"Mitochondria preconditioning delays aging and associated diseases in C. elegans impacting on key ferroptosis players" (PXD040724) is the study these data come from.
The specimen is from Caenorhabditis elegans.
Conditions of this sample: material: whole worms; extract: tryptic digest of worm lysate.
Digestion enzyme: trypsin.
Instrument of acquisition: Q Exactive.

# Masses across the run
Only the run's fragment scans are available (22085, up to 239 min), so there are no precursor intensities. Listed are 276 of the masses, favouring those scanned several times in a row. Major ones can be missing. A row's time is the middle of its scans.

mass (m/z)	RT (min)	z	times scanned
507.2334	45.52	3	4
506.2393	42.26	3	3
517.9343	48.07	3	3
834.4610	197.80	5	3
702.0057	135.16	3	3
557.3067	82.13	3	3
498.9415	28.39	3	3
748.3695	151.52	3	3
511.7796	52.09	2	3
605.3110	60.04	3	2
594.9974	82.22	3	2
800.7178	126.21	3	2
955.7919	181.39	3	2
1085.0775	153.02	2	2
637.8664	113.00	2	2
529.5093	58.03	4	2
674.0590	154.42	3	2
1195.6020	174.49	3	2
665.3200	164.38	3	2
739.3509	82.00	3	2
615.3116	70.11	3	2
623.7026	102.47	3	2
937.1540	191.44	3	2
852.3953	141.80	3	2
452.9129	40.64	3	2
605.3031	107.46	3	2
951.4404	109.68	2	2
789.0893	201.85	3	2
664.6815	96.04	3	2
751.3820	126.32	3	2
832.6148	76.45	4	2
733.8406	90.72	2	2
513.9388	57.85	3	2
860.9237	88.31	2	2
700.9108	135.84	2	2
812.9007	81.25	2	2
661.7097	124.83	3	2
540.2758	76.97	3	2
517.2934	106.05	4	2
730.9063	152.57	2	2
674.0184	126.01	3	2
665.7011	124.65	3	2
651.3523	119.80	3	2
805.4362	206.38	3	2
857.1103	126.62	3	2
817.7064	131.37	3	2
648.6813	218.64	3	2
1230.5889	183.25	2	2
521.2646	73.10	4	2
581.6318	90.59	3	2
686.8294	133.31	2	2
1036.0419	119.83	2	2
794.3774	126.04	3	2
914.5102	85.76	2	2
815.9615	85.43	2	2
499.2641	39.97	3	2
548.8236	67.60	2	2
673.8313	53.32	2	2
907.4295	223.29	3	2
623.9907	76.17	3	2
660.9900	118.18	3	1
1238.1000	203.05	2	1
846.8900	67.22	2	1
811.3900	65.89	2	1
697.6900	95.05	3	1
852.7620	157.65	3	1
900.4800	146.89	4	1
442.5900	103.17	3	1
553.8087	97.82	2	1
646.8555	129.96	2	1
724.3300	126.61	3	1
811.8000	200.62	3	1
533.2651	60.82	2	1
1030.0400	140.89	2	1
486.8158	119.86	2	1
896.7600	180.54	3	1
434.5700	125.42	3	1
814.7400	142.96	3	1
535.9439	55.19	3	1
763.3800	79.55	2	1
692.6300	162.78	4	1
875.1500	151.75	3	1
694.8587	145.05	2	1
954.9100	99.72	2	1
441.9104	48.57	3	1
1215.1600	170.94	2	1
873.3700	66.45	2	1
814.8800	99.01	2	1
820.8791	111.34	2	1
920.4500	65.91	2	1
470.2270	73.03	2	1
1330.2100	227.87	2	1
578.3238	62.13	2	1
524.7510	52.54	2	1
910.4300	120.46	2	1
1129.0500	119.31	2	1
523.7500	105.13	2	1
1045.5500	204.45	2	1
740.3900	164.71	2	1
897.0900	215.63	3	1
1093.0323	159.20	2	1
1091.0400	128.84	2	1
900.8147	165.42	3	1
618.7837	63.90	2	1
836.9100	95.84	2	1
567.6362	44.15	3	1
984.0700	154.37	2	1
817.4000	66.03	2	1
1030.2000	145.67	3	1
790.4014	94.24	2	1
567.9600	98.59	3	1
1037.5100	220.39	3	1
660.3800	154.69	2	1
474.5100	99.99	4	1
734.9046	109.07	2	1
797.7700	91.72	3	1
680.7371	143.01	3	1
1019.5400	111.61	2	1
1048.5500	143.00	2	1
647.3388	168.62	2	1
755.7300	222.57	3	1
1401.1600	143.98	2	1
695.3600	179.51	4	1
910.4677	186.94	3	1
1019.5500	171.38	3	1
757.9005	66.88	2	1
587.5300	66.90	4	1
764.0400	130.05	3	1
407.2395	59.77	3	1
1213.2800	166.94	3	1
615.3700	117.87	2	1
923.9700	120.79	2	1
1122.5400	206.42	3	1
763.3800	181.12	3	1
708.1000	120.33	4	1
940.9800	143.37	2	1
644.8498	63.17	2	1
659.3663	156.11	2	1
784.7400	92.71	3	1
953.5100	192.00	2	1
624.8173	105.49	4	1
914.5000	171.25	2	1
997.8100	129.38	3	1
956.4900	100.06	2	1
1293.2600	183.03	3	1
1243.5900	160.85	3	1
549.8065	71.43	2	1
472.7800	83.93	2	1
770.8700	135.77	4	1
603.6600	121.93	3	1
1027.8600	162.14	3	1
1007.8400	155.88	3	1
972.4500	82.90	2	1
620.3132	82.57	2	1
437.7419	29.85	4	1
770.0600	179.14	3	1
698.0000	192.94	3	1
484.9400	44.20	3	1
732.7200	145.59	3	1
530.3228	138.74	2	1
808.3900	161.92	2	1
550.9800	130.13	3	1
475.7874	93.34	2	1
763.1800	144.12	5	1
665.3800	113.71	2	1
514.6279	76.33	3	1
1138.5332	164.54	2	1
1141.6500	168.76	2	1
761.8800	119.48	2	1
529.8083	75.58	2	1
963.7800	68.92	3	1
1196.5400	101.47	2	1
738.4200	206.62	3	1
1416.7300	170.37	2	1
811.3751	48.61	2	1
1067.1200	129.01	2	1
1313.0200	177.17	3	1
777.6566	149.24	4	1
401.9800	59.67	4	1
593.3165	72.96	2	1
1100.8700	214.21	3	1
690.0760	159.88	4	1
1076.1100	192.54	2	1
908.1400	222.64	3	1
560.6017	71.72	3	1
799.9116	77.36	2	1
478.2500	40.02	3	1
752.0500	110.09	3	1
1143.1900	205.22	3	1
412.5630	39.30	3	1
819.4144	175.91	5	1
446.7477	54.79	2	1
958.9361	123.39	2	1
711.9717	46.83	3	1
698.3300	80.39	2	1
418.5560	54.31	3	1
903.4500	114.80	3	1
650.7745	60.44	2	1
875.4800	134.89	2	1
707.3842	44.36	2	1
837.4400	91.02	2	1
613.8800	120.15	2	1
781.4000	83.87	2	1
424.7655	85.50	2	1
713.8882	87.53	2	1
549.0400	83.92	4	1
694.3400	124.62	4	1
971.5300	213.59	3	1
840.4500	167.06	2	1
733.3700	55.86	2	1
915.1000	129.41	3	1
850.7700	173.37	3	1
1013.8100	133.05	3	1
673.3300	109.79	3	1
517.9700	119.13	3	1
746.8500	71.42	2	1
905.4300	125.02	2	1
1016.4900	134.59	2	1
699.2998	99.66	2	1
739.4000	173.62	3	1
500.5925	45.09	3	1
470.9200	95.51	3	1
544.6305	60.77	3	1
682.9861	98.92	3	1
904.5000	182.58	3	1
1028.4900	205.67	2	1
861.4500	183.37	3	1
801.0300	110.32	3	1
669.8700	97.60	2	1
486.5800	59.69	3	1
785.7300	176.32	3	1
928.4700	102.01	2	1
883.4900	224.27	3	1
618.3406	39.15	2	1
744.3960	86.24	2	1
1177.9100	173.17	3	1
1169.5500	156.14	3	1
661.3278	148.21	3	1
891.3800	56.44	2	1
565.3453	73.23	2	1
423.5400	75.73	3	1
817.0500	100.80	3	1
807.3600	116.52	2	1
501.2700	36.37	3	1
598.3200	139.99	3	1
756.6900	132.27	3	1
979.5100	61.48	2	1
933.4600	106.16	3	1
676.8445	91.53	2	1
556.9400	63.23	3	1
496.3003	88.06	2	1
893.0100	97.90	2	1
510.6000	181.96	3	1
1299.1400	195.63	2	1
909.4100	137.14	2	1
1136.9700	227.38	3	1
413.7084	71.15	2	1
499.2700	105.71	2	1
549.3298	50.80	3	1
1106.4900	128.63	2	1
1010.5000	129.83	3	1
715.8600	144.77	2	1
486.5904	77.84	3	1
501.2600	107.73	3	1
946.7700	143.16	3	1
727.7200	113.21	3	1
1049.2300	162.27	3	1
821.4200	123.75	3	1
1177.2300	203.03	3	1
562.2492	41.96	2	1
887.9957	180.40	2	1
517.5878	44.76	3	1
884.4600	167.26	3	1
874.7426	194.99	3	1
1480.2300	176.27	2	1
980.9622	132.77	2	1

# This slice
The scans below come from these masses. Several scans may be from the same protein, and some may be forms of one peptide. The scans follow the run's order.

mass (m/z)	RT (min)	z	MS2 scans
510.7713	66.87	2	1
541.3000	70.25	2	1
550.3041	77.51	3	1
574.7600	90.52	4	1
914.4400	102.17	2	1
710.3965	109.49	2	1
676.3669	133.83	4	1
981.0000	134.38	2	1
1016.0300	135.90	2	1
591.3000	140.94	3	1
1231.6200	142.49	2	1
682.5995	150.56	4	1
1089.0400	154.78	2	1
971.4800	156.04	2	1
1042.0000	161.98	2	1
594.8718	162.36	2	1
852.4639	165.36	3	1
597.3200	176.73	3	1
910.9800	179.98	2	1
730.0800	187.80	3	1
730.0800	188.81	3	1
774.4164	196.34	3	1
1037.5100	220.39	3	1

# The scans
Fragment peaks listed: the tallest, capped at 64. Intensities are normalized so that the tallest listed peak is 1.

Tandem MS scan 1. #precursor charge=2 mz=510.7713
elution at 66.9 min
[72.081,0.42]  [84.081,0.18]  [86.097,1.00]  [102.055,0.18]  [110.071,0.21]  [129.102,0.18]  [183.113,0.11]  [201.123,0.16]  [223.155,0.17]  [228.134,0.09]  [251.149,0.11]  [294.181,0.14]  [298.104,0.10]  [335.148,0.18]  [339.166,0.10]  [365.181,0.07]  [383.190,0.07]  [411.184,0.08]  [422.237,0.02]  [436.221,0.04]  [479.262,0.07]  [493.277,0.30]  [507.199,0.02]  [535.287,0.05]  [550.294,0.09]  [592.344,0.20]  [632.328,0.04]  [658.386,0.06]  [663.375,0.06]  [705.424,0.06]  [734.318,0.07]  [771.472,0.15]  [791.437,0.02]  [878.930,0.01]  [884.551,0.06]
Assignments: 86.097 = imm L/I, 72.081 = imm V, 493.277 = y4, 592.344 = y5, 102.055 = a1, 129.102 = y1-H2O, 84.081 = imm K-NH3, 294.181 = y2, 298.104 = b3-H2O, 411.184 = b4-H2O, 705.424 = y6, 422.237 = y3
Leading candidate: EGELVAQFK [confident, 99%]
Protein: Peptidase M24 domain-containing protein (CELE_W08E12.7, Q9N5B3)

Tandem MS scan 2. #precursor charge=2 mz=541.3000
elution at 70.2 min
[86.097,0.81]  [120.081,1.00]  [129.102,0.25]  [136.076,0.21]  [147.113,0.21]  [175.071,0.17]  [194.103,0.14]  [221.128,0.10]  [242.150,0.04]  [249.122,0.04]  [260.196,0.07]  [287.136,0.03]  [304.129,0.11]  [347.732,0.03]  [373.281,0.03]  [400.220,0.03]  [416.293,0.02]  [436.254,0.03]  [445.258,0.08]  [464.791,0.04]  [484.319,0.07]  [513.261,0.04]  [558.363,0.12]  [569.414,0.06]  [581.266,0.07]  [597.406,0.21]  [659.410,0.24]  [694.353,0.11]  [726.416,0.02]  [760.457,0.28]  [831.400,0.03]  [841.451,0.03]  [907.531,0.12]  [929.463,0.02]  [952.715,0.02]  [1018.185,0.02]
Assignments: 120.081 = imm F, 86.097 = imm L/I, 760.457 = y7, 129.102 = y1-H2O, 659.410 = y6, 147.113 = y1, 175.071 = b2, 907.531 = y8, 558.363 = y5, 304.129 = b3-H2O, 221.128 = int FT-CO, 445.258 = y8-H2O^2+, 260.196 = y2, 484.319 = y4-NH3, 581.266 = b6, 249.122 = int FT, 242.150 = int QL, 400.220 = int TGQL, 287.136 = int TGQ, 373.281 = y3
Leading candidate: SSFTTGQLLK [confident, 99%]
Protein: DeHydrogenases, Short chain (CELE_Y47G6A.21, Q9BL81)

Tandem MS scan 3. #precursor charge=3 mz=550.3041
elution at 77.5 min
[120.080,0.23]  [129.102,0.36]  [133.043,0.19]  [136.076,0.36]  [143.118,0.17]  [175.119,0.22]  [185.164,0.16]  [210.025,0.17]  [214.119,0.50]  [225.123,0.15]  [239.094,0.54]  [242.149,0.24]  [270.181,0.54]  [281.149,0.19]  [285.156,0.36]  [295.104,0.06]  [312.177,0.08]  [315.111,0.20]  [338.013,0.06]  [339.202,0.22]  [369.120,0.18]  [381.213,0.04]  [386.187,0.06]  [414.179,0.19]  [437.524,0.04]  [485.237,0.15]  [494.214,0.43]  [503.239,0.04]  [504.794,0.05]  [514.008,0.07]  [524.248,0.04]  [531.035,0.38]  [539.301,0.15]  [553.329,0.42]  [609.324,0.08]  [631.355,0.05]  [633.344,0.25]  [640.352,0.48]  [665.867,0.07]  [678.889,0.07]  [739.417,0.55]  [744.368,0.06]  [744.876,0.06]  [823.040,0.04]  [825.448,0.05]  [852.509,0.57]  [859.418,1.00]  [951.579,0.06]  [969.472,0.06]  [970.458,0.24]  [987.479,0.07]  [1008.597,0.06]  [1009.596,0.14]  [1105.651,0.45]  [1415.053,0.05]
Assignments: 852.509 = y7, 739.417 = y6, 270.181 = int GVI, 214.119 = b2, 640.352 = y5, 1105.651 = y10, 553.329 = y10^2+, 285.156 = b3, 633.344 = y11^2+, 175.119 = y1, 315.111 = int C(+57.02)PG, 133.043 = imm C(cam), 414.179 = int VC(+57.02)PG, 539.301 = y4, 312.177 = y2, 951.579 = y8, 1008.597 = y9, 504.794 = y9^2+
Leading candidate: VNAVC(+57.02)PGVIVTNIHR [confident, 99%]
Protein: DeHydrogenases, Short chain (CELE_Y47G6A.21, Q9BL81)

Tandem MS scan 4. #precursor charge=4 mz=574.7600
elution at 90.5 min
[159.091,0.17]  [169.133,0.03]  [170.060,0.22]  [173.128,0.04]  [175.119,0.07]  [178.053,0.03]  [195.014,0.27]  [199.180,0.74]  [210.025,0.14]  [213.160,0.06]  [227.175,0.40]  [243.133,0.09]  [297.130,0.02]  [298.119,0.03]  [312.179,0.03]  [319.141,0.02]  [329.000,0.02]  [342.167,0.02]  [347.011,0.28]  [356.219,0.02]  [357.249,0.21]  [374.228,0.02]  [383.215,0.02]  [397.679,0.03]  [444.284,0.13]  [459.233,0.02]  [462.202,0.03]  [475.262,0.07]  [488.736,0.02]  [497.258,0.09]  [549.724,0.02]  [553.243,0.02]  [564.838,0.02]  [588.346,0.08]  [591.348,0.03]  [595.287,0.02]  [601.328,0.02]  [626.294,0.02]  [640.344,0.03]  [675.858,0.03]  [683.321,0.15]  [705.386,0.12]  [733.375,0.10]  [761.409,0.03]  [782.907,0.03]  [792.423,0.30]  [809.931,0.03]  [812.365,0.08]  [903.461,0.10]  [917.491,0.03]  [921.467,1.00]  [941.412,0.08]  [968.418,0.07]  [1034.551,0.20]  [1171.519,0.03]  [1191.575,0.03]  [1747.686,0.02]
Assignments: 159.091 = imm W, 683.321 = y6, 497.258 = y4, 812.365 = y7, 941.412 = y8, 175.119 = y1, 312.179 = y2, 298.119 = b2-NH3, 1171.519 = b9, 462.202 = y8-H2O^2+, 397.679 = y7-H2O^2+, 383.215 = y3, 342.167 = y6^2+, 626.294 = y5
Leading candidate: WQFDIHTENLAEEGENAHR [probable, 90%]
Protein: Mitotic spindle assembly checkpoint protein MAD2A (mdf-2, Q9NGT3)
Another precursor seems to contribute: LLESNFSPLK, charge 2, m/z 574.32; its peaks: 227.175 = b2, 356.219 = b3, 357.249 = y3, 444.284 = y4, 591.348 = y5, 792.423 = y7, 921.467 = y8, 1034.551 = y9

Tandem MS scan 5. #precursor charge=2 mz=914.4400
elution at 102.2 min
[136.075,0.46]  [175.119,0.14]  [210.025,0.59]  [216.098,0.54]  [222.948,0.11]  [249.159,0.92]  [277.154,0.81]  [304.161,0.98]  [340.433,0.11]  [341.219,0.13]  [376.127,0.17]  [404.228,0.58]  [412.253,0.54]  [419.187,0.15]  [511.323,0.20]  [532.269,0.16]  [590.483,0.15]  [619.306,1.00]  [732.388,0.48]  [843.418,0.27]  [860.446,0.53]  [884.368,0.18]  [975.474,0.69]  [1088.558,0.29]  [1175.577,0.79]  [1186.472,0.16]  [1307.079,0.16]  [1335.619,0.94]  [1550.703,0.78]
Assignments: 619.306 = y5, 304.161 = y2, 1335.619 = y11, 249.159 = a2, 277.154 = b2, 1550.703 = y13, 975.474 = y8, 216.098 = int SQ, 860.446 = y7, 732.388 = y6, 136.075 = imm Y, 1088.558 = y9, 843.418 = y7-NH3, 376.127 = int SQC(+57.02), 532.269 = y4, 419.187 = y3, 175.119 = y1
Leading candidate: YLSQC(+57.02)SLDQLSIDER isolated at M+1 [confident, 99%]
Protein: DUF2013 domain-containing protein (CELE_F41G3.6, Q20287)

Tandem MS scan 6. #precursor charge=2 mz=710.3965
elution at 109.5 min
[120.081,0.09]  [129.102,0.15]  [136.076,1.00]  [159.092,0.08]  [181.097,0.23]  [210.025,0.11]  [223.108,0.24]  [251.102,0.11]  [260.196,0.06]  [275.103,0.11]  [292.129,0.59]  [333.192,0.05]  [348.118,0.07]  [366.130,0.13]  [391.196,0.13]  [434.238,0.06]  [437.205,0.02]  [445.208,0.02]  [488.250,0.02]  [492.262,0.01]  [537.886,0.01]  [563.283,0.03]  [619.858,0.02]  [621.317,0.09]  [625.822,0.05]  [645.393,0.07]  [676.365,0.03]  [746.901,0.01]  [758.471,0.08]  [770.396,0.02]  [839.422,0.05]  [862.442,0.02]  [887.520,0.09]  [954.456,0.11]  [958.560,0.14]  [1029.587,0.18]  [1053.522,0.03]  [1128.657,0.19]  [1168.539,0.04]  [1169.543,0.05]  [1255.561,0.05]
Assignments: 136.076 = imm Y, 292.129 = b2, 1128.657 = y11, 1029.587 = y10, 129.102 = y1-H2O, 958.560 = y9, 391.196 = b3, 275.103 = b2-NH3, 887.520 = y8, 758.471 = y7, 645.393 = y6, 260.196 = y2, 619.858 = y12-H2O^2+, 445.208 = b4-NH3
Leading candidate: YQVAAEITNAVLK [confident, 99%]
Protein: Peptidase M24 domain-containing protein (CELE_W08E12.7, Q9N5B3)
Another precursor seems to contribute: YSDVDYLETWK, charge 2, m/z 709.83; its peaks: 251.102 = b2, 333.192 = y2, 366.130 = b3, 434.238 = y3, 563.283 = y4, 676.365 = y5, 839.422 = y6, 954.456 = y7, 1053.522 = y8

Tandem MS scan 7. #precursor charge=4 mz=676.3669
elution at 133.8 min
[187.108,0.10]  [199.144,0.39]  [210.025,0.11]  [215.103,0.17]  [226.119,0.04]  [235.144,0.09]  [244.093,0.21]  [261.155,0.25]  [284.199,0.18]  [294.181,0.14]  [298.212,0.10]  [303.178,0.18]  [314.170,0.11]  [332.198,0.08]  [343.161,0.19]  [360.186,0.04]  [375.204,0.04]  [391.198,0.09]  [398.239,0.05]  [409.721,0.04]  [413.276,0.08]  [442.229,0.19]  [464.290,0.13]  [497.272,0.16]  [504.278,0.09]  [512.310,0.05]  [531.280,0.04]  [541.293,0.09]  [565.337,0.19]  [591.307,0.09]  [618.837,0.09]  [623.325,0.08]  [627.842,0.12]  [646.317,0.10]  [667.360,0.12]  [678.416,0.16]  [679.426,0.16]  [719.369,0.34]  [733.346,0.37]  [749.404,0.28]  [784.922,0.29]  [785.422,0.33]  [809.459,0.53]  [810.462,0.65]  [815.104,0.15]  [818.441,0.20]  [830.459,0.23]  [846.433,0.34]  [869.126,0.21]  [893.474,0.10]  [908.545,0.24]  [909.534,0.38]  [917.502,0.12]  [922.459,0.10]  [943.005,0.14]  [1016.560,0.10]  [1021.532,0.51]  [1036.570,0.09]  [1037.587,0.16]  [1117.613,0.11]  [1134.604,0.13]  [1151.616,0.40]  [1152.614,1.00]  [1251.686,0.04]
Assignments: 1021.532 = b10, 719.369 = y7, 785.422 = y16^2+ isotope, 784.922 = y16^2+, 749.404 = y15^2+, 261.155 = y2, 818.441 = y8, 284.199 = int GLI, 215.103 = b2, 943.005 = b19^2+, 1134.604 = b11, 627.842 = y12^2+, 917.502 = y9, 1117.613 = y11, 298.212 = int LIA, 893.474 = b18^2+, 187.108 = a2, 1016.560 = y10, 618.837 = y12-H2O^2+, 591.307 = y5, 504.278 = y4, 409.721 = y8^2+, 360.186 = y7^2+
Leading candidate: VDLGTHIDGLIATAAHTVVVGASKDNK [confident, 99%]
Protein: Peptidase M24 domain-containing protein (CELE_W08E12.7, Q9N5B3)

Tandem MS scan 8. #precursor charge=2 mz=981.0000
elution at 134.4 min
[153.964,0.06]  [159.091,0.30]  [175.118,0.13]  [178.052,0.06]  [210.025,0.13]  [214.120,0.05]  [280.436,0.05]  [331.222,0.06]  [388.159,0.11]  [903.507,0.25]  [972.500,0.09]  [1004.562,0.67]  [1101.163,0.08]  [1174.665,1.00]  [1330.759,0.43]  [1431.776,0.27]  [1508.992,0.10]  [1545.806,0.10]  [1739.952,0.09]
Assignments: 1174.665 = y10, 1004.562 = y8, 1330.759 = y12, 159.091 = imm W, 1431.776 = y13, 903.507 = y7, 175.118 = y1, 972.500 = precursor-NH3^2+, 214.120 = int GVG
Leading candidate: GGDWNTGVGITQTC(+57.02)LLLR [probable, 90%]
Protein: DUF2013 domain-containing protein (CELE_F41G3.6, Q20287)

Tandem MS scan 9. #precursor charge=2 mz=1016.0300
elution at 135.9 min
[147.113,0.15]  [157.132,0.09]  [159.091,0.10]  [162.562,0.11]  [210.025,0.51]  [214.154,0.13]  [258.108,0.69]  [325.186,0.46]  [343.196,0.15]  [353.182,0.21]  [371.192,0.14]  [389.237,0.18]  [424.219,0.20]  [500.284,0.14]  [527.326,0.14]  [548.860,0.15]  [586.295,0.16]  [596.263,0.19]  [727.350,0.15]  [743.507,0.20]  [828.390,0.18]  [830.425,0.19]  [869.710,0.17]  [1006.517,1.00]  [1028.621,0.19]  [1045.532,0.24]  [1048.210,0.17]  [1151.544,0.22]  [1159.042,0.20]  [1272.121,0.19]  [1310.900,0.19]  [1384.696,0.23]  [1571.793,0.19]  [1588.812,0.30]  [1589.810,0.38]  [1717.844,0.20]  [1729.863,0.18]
Assignments: 1006.517 = precursor-H2O^2+, 258.108 = b3, 1589.810 = y14 isotope, 1588.812 = y14, 353.182 = b4-H2O, 424.219 = b5-H2O, 743.507 = y6, 596.263 = b7-H2O, 830.425 = y15^2+, 1571.793 = y14-NH3, 1028.621 = y9, 389.237 = y3, 727.350 = b8, 147.113 = y1, 343.196 = a4, 371.192 = b4
Leading candidate: EGAIAGDLC(+57.02)DLGDKLILEK isolated at M+1 [probable, 90%]
Protein: Peptidase M24 domain-containing protein (CELE_W08E12.7, Q9N5B3)

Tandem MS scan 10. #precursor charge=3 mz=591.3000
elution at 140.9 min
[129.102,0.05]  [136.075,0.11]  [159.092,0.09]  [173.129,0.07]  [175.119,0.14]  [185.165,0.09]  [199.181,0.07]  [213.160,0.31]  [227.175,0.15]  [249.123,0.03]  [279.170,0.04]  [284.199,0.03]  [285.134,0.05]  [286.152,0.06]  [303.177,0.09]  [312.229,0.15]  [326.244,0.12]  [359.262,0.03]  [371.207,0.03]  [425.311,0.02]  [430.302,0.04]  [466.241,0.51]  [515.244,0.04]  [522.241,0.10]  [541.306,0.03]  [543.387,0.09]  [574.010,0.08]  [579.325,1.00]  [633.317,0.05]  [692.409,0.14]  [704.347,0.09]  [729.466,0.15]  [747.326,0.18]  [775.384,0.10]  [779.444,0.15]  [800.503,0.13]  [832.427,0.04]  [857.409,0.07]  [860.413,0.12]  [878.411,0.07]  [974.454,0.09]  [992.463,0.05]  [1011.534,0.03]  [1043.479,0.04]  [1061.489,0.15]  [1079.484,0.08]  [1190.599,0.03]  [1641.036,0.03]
Assignments: 579.325 = y4, 466.241 = y3, 747.326 = b6-H2O, 227.175 = int IL, 779.444 = y6, 1061.489 = b9-H2O, 692.409 = y5, 175.119 = y1, 860.413 = b7-H2O, 136.075 = imm Y, 974.454 = b8-H2O, 303.177 = y2, 199.181 = int IL-CO, 286.152 = y2-NH3, 992.463 = b8, 285.134 = int FH, 249.123 = a2
Leading candidate: EFFHFGLNSILYQR isolated at M+1 [confident, 99%]
Protein: Mitotic spindle assembly checkpoint protein MAD2A (mdf-2, Q9NGT3)

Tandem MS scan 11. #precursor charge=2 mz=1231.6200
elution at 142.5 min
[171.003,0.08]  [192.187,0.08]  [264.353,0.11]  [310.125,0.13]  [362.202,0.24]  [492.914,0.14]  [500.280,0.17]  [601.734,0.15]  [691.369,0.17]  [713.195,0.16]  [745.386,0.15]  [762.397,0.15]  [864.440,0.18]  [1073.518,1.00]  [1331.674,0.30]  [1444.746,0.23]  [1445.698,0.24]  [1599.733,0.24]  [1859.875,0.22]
Assignments: 362.202 = y3, 1444.746 = y13, 1859.875 = y17, 691.369 = y6, 762.397 = y7, 745.386 = y7-NH3
Leading candidate: LTGLAFTAQDNPLEQTADTISQK [possible, 60%]
Protein: ATP synthase mitochondrial F1 complex assembly factor 2 (CELE_Y116A8C.27, Q9U2U3), if the peptide is right

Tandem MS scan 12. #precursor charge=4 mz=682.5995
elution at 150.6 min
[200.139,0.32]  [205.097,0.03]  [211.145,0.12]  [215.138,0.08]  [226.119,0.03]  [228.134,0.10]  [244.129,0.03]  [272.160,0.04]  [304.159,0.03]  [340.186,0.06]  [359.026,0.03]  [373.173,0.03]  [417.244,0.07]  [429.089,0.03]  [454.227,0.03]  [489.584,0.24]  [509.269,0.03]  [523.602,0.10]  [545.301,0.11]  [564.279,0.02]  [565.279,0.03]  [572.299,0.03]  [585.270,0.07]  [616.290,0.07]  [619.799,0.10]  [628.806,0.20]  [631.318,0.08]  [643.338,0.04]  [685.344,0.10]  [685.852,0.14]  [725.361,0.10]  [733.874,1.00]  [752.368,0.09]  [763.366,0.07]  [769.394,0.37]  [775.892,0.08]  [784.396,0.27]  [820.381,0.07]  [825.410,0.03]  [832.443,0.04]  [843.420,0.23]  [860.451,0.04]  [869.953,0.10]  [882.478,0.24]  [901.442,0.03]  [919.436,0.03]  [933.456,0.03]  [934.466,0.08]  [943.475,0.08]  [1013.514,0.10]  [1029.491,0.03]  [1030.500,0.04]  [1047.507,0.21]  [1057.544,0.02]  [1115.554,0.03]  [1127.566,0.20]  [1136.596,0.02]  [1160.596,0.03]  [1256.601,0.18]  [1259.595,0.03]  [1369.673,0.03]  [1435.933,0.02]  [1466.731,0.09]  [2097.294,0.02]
Assignments: 733.874 = y12^2+, 769.394 = y6, 200.139 = a2, 784.396 = y13^2+, 489.584 = y12^3+, 882.478 = y7, 843.420 = b8, 1047.507 = b10, 628.806 = y10^2+, 1127.566 = y9, 1256.601 = y10, 211.145 = int PI, 545.301 = y4, 725.361 = y12-NH3^2+, 1013.514 = y8, 619.799 = y10-H2O^2+, 228.134 = b2, 685.344 = y11^2+, 752.368 = y6-NH3, 1466.731 = y12, 631.318 = b12^2+, 934.466 = y16-NH3^2+, 215.138 = int LT, 775.892 = y13-NH3^2+, 417.244 = y3, 585.270 = int PIENM, 340.186 = int PIE, 860.451 = y15-H2O^2+, 272.160 = int GLT, 1030.500 = b10-H2O isotope, 643.338 = b6, 1160.596 = b11, 825.410 = b8-H2O, 454.227 = b4-NH3, 1029.491 = b10-H2O, 244.129 = int DK, 572.299 = b5, 1369.673 = y11, 304.159 = y2, 205.097 = int FG, 373.173 = int TAAE, 564.279 = y9^2+
Leading candidate: NIDKTAAEFGLTPIENMLSHQLER [confident, 99%]
Protein: Peptidase M24 domain-containing protein (CELE_W08E12.7, Q9N5B3)

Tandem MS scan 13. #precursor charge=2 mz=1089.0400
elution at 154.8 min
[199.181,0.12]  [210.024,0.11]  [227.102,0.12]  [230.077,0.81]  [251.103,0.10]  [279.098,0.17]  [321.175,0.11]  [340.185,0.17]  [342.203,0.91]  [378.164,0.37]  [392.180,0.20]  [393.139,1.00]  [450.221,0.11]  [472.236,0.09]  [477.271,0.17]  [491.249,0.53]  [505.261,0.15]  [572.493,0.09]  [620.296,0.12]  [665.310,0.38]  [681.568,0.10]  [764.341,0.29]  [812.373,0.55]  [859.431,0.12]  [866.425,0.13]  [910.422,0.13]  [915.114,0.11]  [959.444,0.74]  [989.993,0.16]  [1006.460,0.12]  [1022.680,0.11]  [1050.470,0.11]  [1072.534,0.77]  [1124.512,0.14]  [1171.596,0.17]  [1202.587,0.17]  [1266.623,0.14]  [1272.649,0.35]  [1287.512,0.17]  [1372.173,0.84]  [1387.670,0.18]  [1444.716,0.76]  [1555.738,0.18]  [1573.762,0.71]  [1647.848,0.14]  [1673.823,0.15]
Assignments: 342.203 = b3, 1072.534 = y9, 1444.716 = y13, 959.444 = y8, 1573.762 = y14, 812.373 = y7, 491.249 = int LDYV, 665.310 = y6, 378.164 = int DYV, 1272.649 = y11, 392.180 = int LDY, 1555.738 = y14-H2O, 1387.670 = y12, 279.098 = int DY, 1171.596 = y10, 477.271 = a4, 505.261 = b4, 199.181 = a2, 1006.460 = b9, 450.221 = y4, 321.175 = y3, 251.103 = int DY-CO
Leading candidate: ILDYVEGDTVLFFNTESSK [confident, 99%]
Protein: ATP synthase mitochondrial F1 complex assembly factor 2 (CELE_Y116A8C.27, Q9U2U3)

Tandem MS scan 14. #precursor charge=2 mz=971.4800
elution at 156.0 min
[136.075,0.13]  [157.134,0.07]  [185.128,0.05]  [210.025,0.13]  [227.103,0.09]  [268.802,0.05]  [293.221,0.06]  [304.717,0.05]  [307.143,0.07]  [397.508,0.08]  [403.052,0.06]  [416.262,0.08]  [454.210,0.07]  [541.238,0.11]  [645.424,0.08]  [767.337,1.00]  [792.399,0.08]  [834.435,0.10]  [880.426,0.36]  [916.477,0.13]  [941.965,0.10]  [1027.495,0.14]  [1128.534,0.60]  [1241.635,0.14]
Assignments: 767.337 = y6, 1128.534 = y9, 880.426 = y7, 1027.495 = y8, 1241.635 = y10, 541.238 = y4, 227.103 = int PE, 157.134 = int AI-CO, 454.210 = y3, 307.143 = y2, 185.128 = int AI
Leading candidate: LDLSSNAITFLPESFC(+57.02)K [confident, 99%]
Protein: Disease resistance R13L4/SHOC-2-like LRR domain-containing protein (CELE_F56A8.3, Q95ZS5)

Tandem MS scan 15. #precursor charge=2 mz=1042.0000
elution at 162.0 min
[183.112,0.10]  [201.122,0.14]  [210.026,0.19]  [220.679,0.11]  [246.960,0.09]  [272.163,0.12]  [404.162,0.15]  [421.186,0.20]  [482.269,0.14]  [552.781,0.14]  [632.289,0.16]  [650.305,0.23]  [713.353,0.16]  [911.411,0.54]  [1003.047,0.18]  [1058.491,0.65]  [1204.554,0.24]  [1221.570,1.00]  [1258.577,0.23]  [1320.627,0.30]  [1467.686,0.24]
Assignments: 1221.570 = y10, 1058.491 = y9, 911.411 = y8, 1320.627 = y11, 1467.686 = y12, 201.122 = b2, 482.269 = y4, 272.163 = b3, 183.112 = b2-H2O
Leading candidate: LSAAC(+57.02)LFVYFNSNNFTSK [probable, 90%]
Protein: ATP synthase mitochondrial F1 complex assembly factor 2 (CELE_Y116A8C.27, Q9U2U3)

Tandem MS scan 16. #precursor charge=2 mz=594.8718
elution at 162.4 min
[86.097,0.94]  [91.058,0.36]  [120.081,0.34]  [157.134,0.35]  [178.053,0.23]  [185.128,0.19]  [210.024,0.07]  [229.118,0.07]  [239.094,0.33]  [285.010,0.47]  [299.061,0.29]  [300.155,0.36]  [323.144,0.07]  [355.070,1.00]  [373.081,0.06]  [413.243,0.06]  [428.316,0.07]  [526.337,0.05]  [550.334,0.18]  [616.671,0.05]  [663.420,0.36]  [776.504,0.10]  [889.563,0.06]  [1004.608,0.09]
Assignments: 86.097 = imm L/I, 300.155 = b3, 663.420 = y5, 157.134 = a2, 185.128 = b2, 550.334 = y4, 776.504 = y6, 1004.608 = y8, 229.118 = int LD, 413.243 = b4
Leading candidate: ALDLLIVYLR [confident, 99%]
Protein: Serrate RNA effector molecule homolog (srrt-1, Q966L5)

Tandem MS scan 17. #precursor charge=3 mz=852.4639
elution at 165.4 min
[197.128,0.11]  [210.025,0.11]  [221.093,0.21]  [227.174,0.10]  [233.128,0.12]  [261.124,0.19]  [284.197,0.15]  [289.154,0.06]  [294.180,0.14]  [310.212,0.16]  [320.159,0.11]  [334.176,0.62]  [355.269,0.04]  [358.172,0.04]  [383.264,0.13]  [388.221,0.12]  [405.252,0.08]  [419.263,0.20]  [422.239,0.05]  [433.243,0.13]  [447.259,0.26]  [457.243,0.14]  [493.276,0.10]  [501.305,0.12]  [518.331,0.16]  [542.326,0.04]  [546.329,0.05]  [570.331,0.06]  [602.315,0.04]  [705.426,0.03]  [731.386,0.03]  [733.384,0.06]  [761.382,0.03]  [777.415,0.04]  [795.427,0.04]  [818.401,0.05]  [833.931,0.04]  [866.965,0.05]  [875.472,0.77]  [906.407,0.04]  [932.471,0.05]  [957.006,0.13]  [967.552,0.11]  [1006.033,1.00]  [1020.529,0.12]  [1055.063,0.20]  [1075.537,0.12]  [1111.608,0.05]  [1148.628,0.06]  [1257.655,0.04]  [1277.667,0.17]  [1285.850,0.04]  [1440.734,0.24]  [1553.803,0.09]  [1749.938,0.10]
Against scan 1, this peptide measures about 1534.84 Da heavier. Shared peaks include scan 1's y2, y3, y4 and y6.
Assignments: 875.472 = y15^2+, 334.176 = b3, 447.259 = b4, 1440.734 = y12, 221.093 = b2, 1055.063 = y18^2+, 419.263 = a4, 261.124 = int PY, 1277.667 = y11, 518.331 = a5, 310.212 = int LVP, 284.197 = int GLL, 294.180 = y2, 457.243 = int VPYP, 383.264 = int GLLV, 957.006 = y16^2+, 233.128 = int PY-CO, 1020.529 = y9, 197.128 = int VP, 227.174 = int LL, 1749.938 = y15, 493.276 = y4, 570.331 = int PYPVL, 1148.628 = y10, 422.239 = y3, 546.329 = b5, 866.965 = y15-NH3^2+, 1111.608 = y19^2+, 602.315 = int PVLYE, 777.415 = y13^2+, 705.426 = y6
Leading candidate: YGLLVPYPVLYEKEGELVAQFK [confident, 99%]
Protein: Peptidase M24 domain-containing protein (CELE_W08E12.7, Q9N5B3)

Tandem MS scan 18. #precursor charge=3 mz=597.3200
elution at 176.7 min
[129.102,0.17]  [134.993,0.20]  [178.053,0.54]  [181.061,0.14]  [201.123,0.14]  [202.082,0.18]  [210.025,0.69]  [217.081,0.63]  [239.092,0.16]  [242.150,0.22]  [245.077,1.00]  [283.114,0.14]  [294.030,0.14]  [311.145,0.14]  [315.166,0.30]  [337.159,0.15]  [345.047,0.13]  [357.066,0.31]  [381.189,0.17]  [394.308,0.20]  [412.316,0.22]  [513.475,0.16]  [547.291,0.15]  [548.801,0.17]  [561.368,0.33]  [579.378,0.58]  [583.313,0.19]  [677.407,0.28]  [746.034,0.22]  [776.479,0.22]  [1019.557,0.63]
Assignments: 245.077 = b2, 217.081 = a2, 1019.557 = y8, 315.166 = int LSN, 677.407 = y5, 776.479 = y6
Leading candidate: DELSNLVNEVFNLKR [probable, 90%]
Protein: DUF2013 domain-containing protein (CELE_F41G3.6, Q20287)

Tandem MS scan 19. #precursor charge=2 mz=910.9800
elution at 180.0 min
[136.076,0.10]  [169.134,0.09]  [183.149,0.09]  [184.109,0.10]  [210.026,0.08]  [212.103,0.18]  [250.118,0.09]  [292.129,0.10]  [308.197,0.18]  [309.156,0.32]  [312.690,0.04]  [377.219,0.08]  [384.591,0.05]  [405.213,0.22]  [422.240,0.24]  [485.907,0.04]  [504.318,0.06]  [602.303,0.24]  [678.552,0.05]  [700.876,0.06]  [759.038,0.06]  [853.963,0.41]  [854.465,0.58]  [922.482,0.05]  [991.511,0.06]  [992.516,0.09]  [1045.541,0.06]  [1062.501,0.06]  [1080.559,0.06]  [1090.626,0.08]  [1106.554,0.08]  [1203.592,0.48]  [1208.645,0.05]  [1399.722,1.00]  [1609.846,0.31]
Assignments: 1399.722 = y11, 854.465 = y14^2+ isotope, 1203.592 = y9, 853.963 = y14^2+, 309.156 = b3, 1609.846 = y13, 422.240 = b4, 602.303 = y9^2+, 405.213 = b4-NH3, 308.197 = int PPL, 212.103 = b2, 184.109 = a2, 292.129 = b3-NH3, 1106.554 = y8, 504.318 = int PPLPV, 991.511 = y7
Leading candidate: NPPLPVPDIC(+57.02)LMLWR [confident, 99%]
Protein: Methyltransf_11 domain-containing protein (C51E3.9, Q8MQ99)

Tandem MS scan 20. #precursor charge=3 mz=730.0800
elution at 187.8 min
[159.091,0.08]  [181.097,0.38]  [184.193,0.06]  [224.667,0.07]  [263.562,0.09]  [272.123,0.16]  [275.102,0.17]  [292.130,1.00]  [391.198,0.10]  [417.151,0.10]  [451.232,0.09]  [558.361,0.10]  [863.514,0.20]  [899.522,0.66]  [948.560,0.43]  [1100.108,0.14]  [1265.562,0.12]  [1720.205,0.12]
Assignments: 292.130 = b2, 948.560 = y18^2+, 863.514 = y16^2+, 275.102 = b2-NH3, 272.123 = int AAE, 391.198 = b3, 558.361 = y5
Leading candidate: YQVAAEITNAVLKEVLANIK isolated at M+1 [possible, 55%]
Protein: Peptidase M24 domain-containing protein (CELE_W08E12.7, Q9N5B3), if the peptide is right

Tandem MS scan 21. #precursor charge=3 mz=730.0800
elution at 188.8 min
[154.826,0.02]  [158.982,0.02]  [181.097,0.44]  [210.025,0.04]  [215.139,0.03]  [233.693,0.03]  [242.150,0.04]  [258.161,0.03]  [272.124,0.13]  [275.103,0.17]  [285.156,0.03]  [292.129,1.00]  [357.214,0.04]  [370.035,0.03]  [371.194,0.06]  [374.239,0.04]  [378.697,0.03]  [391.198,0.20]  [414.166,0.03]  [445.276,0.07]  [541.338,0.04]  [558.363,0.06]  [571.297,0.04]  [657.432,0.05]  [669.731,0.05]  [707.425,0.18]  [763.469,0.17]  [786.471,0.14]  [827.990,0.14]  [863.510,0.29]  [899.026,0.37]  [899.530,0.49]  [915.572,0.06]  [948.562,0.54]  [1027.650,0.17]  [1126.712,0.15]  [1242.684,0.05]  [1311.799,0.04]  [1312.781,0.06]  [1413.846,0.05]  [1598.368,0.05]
Assignments: 292.129 = b2, 948.562 = y18^2+, 899.530 = y17^2+ isotope, 899.026 = y17^2+, 863.510 = y16^2+, 391.198 = b3, 275.103 = b2-NH3, 763.469 = y14^2+, 1027.650 = y9, 1126.712 = y10, 786.471 = y7, 827.990 = y15^2+, 272.124 = int AAE, 445.276 = y4, 558.363 = y5, 371.194 = int VAAE, 657.432 = y6, 1311.799 = y12, 541.338 = y5-NH3, 357.214 = y3-NH3, 374.239 = y3, 242.150 = int VAA, 215.139 = int IT, 285.156 = int NAV
Leading candidate: YQVAAEITNAVLKEVLANIK isolated at M+1 [confident, 99%]
Protein: Peptidase M24 domain-containing protein (CELE_W08E12.7, Q9N5B3)

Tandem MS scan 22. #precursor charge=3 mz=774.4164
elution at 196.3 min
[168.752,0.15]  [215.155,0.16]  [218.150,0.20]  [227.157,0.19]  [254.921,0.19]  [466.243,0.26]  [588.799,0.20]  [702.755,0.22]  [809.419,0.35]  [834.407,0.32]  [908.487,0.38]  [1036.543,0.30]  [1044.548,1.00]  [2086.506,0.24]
Assignments: 1044.548 = b9, 908.487 = y7, 809.419 = y6, 834.407 = b7, 1036.543 = y8, 466.243 = b8^2+, 218.150 = y2
Leading candidate: KLQAFMDPLLQQVEYWLAK [probable, 90%]
Protein: Mitotic spindle assembly checkpoint protein MAD2A (mdf-2, Q9NGT3)

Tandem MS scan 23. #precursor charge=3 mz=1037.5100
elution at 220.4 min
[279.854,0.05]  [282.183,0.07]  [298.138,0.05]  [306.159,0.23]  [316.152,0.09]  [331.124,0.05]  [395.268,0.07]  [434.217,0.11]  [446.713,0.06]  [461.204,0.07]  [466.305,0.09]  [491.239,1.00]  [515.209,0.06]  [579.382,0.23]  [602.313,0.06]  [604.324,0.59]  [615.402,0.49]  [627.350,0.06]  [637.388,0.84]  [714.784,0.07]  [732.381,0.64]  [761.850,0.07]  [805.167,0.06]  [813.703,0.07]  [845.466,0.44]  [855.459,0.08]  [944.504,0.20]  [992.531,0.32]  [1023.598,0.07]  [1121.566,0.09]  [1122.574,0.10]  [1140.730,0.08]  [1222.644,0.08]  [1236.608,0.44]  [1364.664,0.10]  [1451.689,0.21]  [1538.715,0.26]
Assignments: 491.239 = y4, 732.381 = y6, 604.324 = y5, 845.466 = y7, 1236.608 = y10, 992.531 = y8, 1538.715 = y13, 306.159 = y2, 579.382 = int PLALAI, 1451.689 = y12, 944.504 = b9, 434.217 = y3, 1122.574 = y9 isotope, 1364.664 = y11, 316.152 = b3, 1121.566 = y9, 466.305 = int PLALA, 855.459 = b8-H2O, 282.183 = int PLA, 461.204 = b4-H2O, 331.124 = int SQD, 298.138 = b3-H2O
Leading candidate: LDSYPLALAIAEEWSSQDEFLQLGQMR [confident, 99%]
Protein: ATP synthase mitochondrial F1 complex assembly factor 2 (CELE_Y116A8C.27, Q9U2U3)

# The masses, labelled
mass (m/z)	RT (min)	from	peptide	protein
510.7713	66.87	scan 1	EGELVAQFK	Peptidase M24 domain-containing protein (Q9N5B3)
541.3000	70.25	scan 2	SSFTTGQLLK	DeHydrogenases, Short chain (Q9BL81)
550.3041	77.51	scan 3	VNAVC(+57.02)PGVIVTNIHR	DeHydrogenases, Short chain (Q9BL81)
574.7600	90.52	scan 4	WQFDIHTENLAEEGENAHR	mdf-2
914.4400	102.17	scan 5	YLSQC(+57.02)SLDQLSIDER isolated at M+1	DUF2013 domain-containing protein (Q20287)
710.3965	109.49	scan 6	YQVAAEITNAVLK	Peptidase M24 domain-containing protein (Q9N5B3)
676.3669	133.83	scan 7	VDLGTHIDGLIATAAHTVVVGASKDNK	Peptidase M24 domain-containing protein (Q9N5B3)
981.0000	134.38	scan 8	GGDWNTGVGITQTC(+57.02)LLLR	DUF2013 domain-containing protein (Q20287)
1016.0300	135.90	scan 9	EGAIAGDLC(+57.02)DLGDKLILEK isolated at M+1	Peptidase M24 domain-containing protein (Q9N5B3)
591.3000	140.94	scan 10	EFFHFGLNSILYQR isolated at M+1	mdf-2
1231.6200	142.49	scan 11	LTGLAFTAQDNPLEQTADTISQK (uncertain)	ATP synthase mitochondrial F1 complex assembly factor 2 (Q9U2U3), if the peptide is right
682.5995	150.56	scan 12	NIDKTAAEFGLTPIENMLSHQLER	Peptidase M24 domain-containing protein (Q9N5B3)
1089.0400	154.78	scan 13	ILDYVEGDTVLFFNTESSK	ATP synthase mitochondrial F1 complex assembly factor 2 (Q9U2U3)
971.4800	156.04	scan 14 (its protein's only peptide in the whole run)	LDLSSNAITFLPESFC(+57.02)K	Disease resistance R13L4/SHOC-2-like LRR domain-containing protein (Q95ZS5) (rests on one peptide)
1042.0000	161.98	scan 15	LSAAC(+57.02)LFVYFNSNNFTSK	ATP synthase mitochondrial F1 complex assembly factor 2 (Q9U2U3)
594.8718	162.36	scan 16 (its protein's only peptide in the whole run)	ALDLLIVYLR	srrt-1 (rests on one peptide)
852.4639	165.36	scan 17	YGLLVPYPVLYEKEGELVAQFK	Peptidase M24 domain-containing protein (Q9N5B3)
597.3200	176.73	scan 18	DELSNLVNEVFNLKR	DUF2013 domain-containing protein (Q20287)
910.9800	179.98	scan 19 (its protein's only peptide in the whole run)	NPPLPVPDIC(+57.02)LMLWR	C51E3.9 (rests on one peptide)
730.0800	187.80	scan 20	YQVAAEITNAVLKEVLANIK isolated at M+1 (uncertain)	Peptidase M24 domain-containing protein (Q9N5B3), if the peptide is right
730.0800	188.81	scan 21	YQVAAEITNAVLKEVLANIK isolated at M+1	Peptidase M24 domain-containing protein (Q9N5B3)
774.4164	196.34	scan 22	KLQAFMDPLLQQVEYWLAK	mdf-2
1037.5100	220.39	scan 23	LDSYPLALAIAEEWSSQDEFLQLGQMR	ATP synthase mitochondrial F1 complex assembly factor 2 (Q9U2U3)

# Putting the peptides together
- Scans 1, 6, 7, 9, 12, 17 and 21: 7 peptides of Peptidase M24 domain-containing protein (CELE_W08E12.7, Q9N5B3). These scans cover residues 32-70, 119-145, 180-203 and 310-331 of its 391 residues. Scan 20 may belong here too.
- Scans 2 and 3: 2 peptides of DeHydrogenases, Short chain (CELE_Y47G6A.21, Q9BL81). These scans cover residues 178-192 and 235-244 of its 255 residues.
- Scans 4, 10 and 22: 3 peptides of Mitotic spindle assembly checkpoint protein MAD2A (mdf-2, Q9NGT3). These scans cover residues 21-34, 59-77 and 99-117 of its 203 residues.
- Scans 5, 8 and 18: 3 peptides of DUF2013 domain-containing protein (CELE_F41G3.6, Q20287). These scans cover residues 119-151 and 282-296 of its 296 residues.
- Scans 13, 15 and 23: 3 peptides of ATP synthase mitochondrial F1 complex assembly factor 2 (CELE_Y116A8C.27, Q9U2U3). These scans cover residues 64-90, 114-132 and 250-267 of its 269 residues. Scan 11 may belong here too.